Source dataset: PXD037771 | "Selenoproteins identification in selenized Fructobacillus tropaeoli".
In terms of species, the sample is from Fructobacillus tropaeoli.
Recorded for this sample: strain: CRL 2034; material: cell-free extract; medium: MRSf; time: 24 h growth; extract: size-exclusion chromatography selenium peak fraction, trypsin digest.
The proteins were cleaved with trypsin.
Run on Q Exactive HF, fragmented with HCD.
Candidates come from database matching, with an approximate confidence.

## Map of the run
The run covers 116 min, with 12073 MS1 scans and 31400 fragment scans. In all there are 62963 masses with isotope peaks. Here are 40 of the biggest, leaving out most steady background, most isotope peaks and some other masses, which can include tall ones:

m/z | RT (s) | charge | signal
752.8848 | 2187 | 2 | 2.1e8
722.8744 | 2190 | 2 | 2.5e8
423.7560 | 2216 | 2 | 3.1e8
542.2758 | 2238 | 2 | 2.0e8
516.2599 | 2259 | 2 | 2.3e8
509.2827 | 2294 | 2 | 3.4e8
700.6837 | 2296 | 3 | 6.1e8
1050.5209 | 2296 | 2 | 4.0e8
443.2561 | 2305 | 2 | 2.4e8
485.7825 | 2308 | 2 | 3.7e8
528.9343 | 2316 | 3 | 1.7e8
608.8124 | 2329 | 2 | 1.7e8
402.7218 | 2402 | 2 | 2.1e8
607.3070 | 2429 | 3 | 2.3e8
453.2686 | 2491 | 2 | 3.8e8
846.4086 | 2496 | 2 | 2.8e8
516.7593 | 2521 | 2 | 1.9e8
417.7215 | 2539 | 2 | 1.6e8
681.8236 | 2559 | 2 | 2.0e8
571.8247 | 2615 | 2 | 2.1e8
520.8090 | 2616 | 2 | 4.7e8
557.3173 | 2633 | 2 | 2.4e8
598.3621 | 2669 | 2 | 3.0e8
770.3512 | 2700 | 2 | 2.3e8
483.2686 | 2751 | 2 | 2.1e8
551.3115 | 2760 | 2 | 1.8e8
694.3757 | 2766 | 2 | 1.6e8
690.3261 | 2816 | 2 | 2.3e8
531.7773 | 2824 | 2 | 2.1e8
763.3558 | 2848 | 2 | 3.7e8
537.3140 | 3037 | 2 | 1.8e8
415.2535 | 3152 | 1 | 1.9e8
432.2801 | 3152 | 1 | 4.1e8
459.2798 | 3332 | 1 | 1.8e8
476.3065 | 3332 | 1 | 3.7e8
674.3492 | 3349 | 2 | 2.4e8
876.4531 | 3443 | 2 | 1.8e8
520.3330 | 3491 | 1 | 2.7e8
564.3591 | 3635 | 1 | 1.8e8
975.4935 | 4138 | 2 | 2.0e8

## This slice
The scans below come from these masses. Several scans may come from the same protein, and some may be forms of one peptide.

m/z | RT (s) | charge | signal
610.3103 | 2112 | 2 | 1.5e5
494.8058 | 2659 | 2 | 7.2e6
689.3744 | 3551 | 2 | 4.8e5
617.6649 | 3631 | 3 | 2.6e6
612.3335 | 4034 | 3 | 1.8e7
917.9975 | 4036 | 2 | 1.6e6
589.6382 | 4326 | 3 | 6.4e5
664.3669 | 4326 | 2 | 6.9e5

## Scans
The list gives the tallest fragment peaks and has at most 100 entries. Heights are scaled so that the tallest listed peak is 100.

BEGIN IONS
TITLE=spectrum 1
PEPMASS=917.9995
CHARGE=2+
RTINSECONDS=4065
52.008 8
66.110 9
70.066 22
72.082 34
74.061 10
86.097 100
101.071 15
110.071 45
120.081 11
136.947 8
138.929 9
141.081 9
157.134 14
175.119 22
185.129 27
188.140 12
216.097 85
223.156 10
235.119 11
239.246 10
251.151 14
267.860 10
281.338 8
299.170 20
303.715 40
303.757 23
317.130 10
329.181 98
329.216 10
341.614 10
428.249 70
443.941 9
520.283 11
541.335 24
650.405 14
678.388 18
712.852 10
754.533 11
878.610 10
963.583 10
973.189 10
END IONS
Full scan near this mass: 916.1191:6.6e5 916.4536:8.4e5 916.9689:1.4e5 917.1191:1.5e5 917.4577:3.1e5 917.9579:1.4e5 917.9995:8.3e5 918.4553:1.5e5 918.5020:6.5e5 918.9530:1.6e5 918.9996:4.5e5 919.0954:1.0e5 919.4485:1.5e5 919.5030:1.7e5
Leading candidate: TNIVLHPADDLMQVLR, 90%
Protein: Sugar specific permease (FTRO_0013520, A0A3F3GXD2)
Fragment ions:
m/z 70.07: immonium P
m/z 72.08: immonium V
m/z 74.06: a1
m/z 86.10: immonium L/I
m/z 101.07: immonium Q
m/z 110.07: immonium H
m/z 175.12: y1
m/z 216.10: b2
m/z 223.16: int(LH-CO)
m/z 235.12: int(HP)
m/z 251.15: int(LH)
m/z 329.18: b3
m/z 428.25: b4
m/z 541.34: b5
m/z 678.39: b6

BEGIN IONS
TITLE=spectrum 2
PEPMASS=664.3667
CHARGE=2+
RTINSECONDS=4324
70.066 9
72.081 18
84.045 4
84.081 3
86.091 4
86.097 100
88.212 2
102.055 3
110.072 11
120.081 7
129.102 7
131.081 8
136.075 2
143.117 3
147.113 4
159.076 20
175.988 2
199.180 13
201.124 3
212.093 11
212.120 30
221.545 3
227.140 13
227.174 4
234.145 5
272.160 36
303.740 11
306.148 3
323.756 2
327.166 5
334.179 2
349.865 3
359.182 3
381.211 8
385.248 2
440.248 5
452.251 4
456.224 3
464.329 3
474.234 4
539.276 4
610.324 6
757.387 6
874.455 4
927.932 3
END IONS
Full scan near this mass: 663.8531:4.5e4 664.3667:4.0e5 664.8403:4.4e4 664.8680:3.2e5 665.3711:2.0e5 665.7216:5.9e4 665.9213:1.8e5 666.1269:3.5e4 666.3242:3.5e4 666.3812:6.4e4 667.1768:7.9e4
Leading candidate: SALISVFASAFSK, 99%
Protein: Sugar specific permease (FTRO_0013520, A0A3F3GXD2)
Fragment ions:
m/z 72.08: immonium V
m/z 84.08: immonium K-NH3
m/z 86.10: immonium L/I
m/z 120.08: immonium F
m/z 129.10: y1-H2O
m/z 131.08: a2
m/z 147.11: y1
m/z 159.08: b2
m/z 199.18: int(LI-CO)
m/z 201.12: int(IS)
m/z 227.17: int(LI)
m/z 234.15: y2
m/z 272.16: b3
m/z 334.18: int(SVF)
m/z 381.21: y3
m/z 385.25: b4
m/z 452.25: y4
m/z 610.32: y6
m/z 757.39: y7

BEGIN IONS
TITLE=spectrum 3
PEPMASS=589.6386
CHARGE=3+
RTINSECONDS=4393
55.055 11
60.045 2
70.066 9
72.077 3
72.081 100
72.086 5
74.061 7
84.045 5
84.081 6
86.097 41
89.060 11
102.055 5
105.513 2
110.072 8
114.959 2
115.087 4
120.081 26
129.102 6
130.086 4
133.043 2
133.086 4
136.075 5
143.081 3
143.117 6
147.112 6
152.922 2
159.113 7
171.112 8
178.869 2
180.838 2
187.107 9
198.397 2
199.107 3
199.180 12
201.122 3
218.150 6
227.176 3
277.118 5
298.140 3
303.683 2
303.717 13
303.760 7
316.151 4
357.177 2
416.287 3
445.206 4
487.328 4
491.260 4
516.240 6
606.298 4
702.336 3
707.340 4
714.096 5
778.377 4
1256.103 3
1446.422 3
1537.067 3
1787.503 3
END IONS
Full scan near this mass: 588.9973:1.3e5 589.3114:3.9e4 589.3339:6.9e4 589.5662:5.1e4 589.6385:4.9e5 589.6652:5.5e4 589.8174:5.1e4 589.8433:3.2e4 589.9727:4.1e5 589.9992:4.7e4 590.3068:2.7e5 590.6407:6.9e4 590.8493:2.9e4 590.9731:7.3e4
Leading candidate: unidentified

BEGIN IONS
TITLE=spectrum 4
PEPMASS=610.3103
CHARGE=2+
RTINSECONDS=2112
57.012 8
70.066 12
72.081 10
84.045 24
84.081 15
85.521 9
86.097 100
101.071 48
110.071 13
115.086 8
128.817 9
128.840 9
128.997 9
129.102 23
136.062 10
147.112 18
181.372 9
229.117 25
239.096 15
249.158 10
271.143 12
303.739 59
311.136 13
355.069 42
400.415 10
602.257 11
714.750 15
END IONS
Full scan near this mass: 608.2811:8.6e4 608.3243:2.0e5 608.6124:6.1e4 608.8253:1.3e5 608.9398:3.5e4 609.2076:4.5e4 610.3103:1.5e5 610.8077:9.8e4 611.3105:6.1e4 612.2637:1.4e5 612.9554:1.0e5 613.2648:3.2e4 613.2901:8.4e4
Leading candidate: no confident match

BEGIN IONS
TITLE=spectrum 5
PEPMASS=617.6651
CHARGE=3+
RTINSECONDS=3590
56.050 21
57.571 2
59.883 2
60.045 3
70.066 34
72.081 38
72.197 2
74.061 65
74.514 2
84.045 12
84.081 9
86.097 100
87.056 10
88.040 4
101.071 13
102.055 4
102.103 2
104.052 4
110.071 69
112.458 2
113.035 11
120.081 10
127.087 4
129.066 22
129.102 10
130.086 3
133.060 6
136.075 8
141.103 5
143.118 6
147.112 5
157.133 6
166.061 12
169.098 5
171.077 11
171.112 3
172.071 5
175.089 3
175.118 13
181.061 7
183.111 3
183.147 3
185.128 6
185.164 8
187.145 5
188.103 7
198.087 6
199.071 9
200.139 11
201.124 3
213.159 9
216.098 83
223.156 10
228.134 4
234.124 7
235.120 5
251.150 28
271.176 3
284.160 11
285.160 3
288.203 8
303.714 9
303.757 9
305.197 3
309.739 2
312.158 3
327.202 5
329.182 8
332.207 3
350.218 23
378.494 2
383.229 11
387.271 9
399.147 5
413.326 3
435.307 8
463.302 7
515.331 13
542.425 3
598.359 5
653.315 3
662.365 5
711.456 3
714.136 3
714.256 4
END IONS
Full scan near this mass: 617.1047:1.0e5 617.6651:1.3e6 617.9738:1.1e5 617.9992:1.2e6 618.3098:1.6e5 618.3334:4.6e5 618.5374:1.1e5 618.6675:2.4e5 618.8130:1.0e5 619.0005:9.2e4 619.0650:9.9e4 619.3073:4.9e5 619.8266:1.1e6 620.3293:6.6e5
Relative to scan 1, the neutral mass is about 15.99 Da heavier. The peaks in common include that scan's b2, b3 and y1.
Leading candidate: TNIVLHPADDLM[Oxidation]QVLR, 90%
Protein: Sugar specific permease (FTRO_0013520, A0A3F3GXD2)
Fragment ions:
m/z 70.07: immonium P
m/z 72.08: immonium V
m/z 74.06: a1
m/z 84.05: immonium Q-NH3
m/z 86.10: immonium L/I
m/z 87.06: immonium N
m/z 88.04: immonium D
m/z 101.07: immonium Q
m/z 104.05: immonium M
m/z 110.07: immonium H
m/z 141.10: int(PA-CO)
m/z 169.10: int(PA)
m/z 175.12: y1
m/z 185.16: int(IV-CO)
m/z 188.10: a2
m/z 198.09: b2-H2O
m/z 199.07: b2-NH3
m/z 200.14: int(NI-CO)
m/z 213.16: int(IV)
m/z 216.10: b2
m/z 223.16: int(LH-CO)
m/z 228.13: int(NI)
m/z 235.12: int(HP)
m/z 251.15: int(LH)
m/z 271.18: y2-NH3
m/z 288.20: y2
m/z 312.16: b3-NH3
m/z 327.20: int(NIV)
m/z 329.18: b3
m/z 350.22: int(VLH)
m/z 387.27: y3
m/z 463.30: int(IVLH)
m/z 515.33: y4
m/z 662.37: y5

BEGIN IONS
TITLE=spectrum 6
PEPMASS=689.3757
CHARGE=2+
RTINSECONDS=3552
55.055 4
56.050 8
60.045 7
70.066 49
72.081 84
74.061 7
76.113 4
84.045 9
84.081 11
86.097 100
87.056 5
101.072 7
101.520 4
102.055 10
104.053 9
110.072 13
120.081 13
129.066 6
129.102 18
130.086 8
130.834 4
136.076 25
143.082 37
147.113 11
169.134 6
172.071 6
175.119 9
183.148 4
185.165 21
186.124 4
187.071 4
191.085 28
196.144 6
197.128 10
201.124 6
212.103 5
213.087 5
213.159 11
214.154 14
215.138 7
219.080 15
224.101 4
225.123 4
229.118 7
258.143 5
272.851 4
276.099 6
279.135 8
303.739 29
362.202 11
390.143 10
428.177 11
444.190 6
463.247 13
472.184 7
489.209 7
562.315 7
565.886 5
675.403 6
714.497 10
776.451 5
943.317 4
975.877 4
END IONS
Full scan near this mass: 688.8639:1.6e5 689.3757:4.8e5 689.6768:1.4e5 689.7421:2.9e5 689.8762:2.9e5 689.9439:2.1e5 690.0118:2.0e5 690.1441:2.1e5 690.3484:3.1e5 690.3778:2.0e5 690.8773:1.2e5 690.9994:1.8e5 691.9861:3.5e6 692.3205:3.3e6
Leading candidate: SMGNVLTIVTSQK, 99%
Protein: Sugar specific permease (FTRO_0013520, A0A3F3GXD2)
Fragment ions:
m/z 60.05: a1
m/z 72.08: immonium V
m/z 74.06: immonium T
m/z 84.05: immonium Q-NH3
m/z 84.08: immonium K-NH3
m/z 86.10: immonium L/I
m/z 87.06: immonium N
m/z 101.07: immonium Q
m/z 104.05: immonium M
m/z 129.10: y1-H2O
m/z 130.09: y1-NH3
m/z 147.11: y1
m/z 172.07: int(GN)
m/z 185.17: int(VL-CO)
m/z 191.09: a2
m/z 197.13: int(LT-H2O)
m/z 201.12: int(VT)
m/z 213.16: int(VL)
m/z 215.14: int(LT)
m/z 219.08: b2
m/z 258.14: y2-NH3
m/z 276.10: b3
m/z 362.20: y3
m/z 390.14: b4
m/z 463.25: y4
m/z 472.18: b5-NH3
m/z 489.21: b5
m/z 562.32: y5
m/z 675.40: y6
m/z 776.45: y7

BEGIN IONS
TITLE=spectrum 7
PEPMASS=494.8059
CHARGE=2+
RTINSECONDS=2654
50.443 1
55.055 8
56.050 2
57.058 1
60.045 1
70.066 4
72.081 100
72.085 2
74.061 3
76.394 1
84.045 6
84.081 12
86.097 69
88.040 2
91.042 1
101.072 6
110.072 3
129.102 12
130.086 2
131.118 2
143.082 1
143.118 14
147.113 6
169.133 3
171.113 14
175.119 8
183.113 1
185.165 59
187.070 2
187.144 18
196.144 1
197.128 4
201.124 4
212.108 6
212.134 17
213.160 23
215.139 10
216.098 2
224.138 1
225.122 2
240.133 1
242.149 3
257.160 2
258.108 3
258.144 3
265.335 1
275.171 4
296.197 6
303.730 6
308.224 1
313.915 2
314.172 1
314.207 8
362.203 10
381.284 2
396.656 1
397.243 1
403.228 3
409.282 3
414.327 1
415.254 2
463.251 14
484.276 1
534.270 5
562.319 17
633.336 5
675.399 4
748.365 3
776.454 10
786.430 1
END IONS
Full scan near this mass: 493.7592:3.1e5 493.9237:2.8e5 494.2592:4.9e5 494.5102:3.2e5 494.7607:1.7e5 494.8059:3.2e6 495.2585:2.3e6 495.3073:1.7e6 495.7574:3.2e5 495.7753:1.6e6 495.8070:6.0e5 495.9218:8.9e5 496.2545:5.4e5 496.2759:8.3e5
Against scan 6, the neutral mass is about 389.14 Da lighter. The peaks in common include scan 6's y1, y3, y4, y5, y6 and y7.
Leading candidate: VLTIVTSQK, 99%
Protein: Sugar specific permease (FTRO_0013520, A0A3F3GXD2)
Fragment ions:
m/z 60.05: immonium S
m/z 72.08: immonium V
m/z 74.06: immonium T
m/z 84.05: immonium Q-NH3
m/z 84.08: immonium K-NH3
m/z 86.10: immonium L/I
m/z 101.07: immonium Q
m/z 129.10: y1-H2O
m/z 130.09: y1-NH3
m/z 147.11: y1
m/z 183.11: int(VT-H2O)
m/z 185.17: a2
m/z 187.14: int(LT-CO)
m/z 197.13: int(LT-H2O)
m/z 201.12: int(VT)
m/z 213.16: b2
m/z 215.14: int(LT)
m/z 216.10: int(SQ)
m/z 257.16: y2-H2O
m/z 258.14: y2-NH3
m/z 275.17: y2
m/z 296.20: b3-H2O
m/z 314.21: b3
m/z 362.20: y3
m/z 409.28: b4-H2O
m/z 415.25: int(TIVT)
m/z 463.25: y4
m/z 562.32: y5
m/z 675.40: y6
m/z 776.45: y7

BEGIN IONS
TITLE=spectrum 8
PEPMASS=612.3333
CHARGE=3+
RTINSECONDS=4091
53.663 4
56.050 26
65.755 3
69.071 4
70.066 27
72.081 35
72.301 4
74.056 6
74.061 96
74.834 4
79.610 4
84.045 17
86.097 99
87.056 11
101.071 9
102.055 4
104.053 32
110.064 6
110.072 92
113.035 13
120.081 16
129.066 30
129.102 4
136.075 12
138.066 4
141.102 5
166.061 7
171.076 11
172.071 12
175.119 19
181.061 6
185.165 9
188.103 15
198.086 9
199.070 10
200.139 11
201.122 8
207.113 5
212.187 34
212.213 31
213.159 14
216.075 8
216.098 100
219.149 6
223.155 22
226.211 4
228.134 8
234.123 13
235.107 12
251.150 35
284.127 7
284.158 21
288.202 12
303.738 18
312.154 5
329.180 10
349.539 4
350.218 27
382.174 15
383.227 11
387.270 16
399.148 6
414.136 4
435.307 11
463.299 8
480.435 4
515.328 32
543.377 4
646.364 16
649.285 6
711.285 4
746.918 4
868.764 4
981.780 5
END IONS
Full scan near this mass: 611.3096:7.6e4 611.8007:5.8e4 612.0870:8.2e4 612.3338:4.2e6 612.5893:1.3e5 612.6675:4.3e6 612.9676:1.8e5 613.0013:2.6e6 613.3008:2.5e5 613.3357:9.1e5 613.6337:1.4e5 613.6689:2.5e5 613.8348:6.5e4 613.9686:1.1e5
Same neutral mass as scan 1, in a different charge state and at about the same time. Recurring here: scan 1's b2, b3 and y1.
Leading candidate: TNIVLHPADDLMQVLR, 90%
Protein: Sugar specific permease (FTRO_0013520, A0A3F3GXD2)
Fragment ions:
m/z 70.07: immonium P
m/z 72.08: immonium V
m/z 74.06: a1
m/z 84.05: immonium Q-NH3
m/z 86.10: immonium L/I
m/z 87.06: immonium N
m/z 101.07: immonium Q
m/z 104.05: immonium M
m/z 110.07: immonium H
m/z 175.12: y1
m/z 185.17: int(IV-CO)
m/z 188.10: a2
m/z 198.09: b2-H2O
m/z 199.07: b2-NH3
m/z 200.14: int(NI-CO)
m/z 213.16: int(IV)
m/z 216.10: b2
m/z 223.16: int(LH-CO)
m/z 228.13: int(NI)
m/z 251.15: int(LH)
m/z 288.20: y2
m/z 312.15: b3-NH3
m/z 329.18: b3
m/z 350.22: int(VLH)
m/z 387.27: y3
m/z 399.15: int(PADD)
m/z 463.30: int(IVLH)
m/z 515.33: y4
m/z 646.36: y5

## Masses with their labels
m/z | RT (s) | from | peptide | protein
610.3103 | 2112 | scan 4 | no label | -
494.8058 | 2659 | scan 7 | VLTIVTSQK | Sugar specific permease (A0A3F3GXD2)
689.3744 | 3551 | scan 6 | SMGNVLTIVTSQK | Sugar specific permease (A0A3F3GXD2)
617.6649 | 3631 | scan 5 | TNIVLHPADDLM[Oxidation]QVLR | Sugar specific permease (A0A3F3GXD2)
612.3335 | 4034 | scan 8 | TNIVLHPADDLMQVLR | Sugar specific permease (A0A3F3GXD2)
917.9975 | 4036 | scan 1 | TNIVLHPADDLMQVLR | Sugar specific permease (A0A3F3GXD2)
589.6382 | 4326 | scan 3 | no label | -
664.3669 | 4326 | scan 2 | SALISVFASAFSK | Sugar specific permease (A0A3F3GXD2)

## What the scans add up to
- Scans 1, 2, 5, 6, 7 and 8: 4 peptides of Sugar specific permease (FTRO_0013520, A0A3F3GXD2). These scans cover residues 25-37, 104-116 and 151-166 of its 236 residues.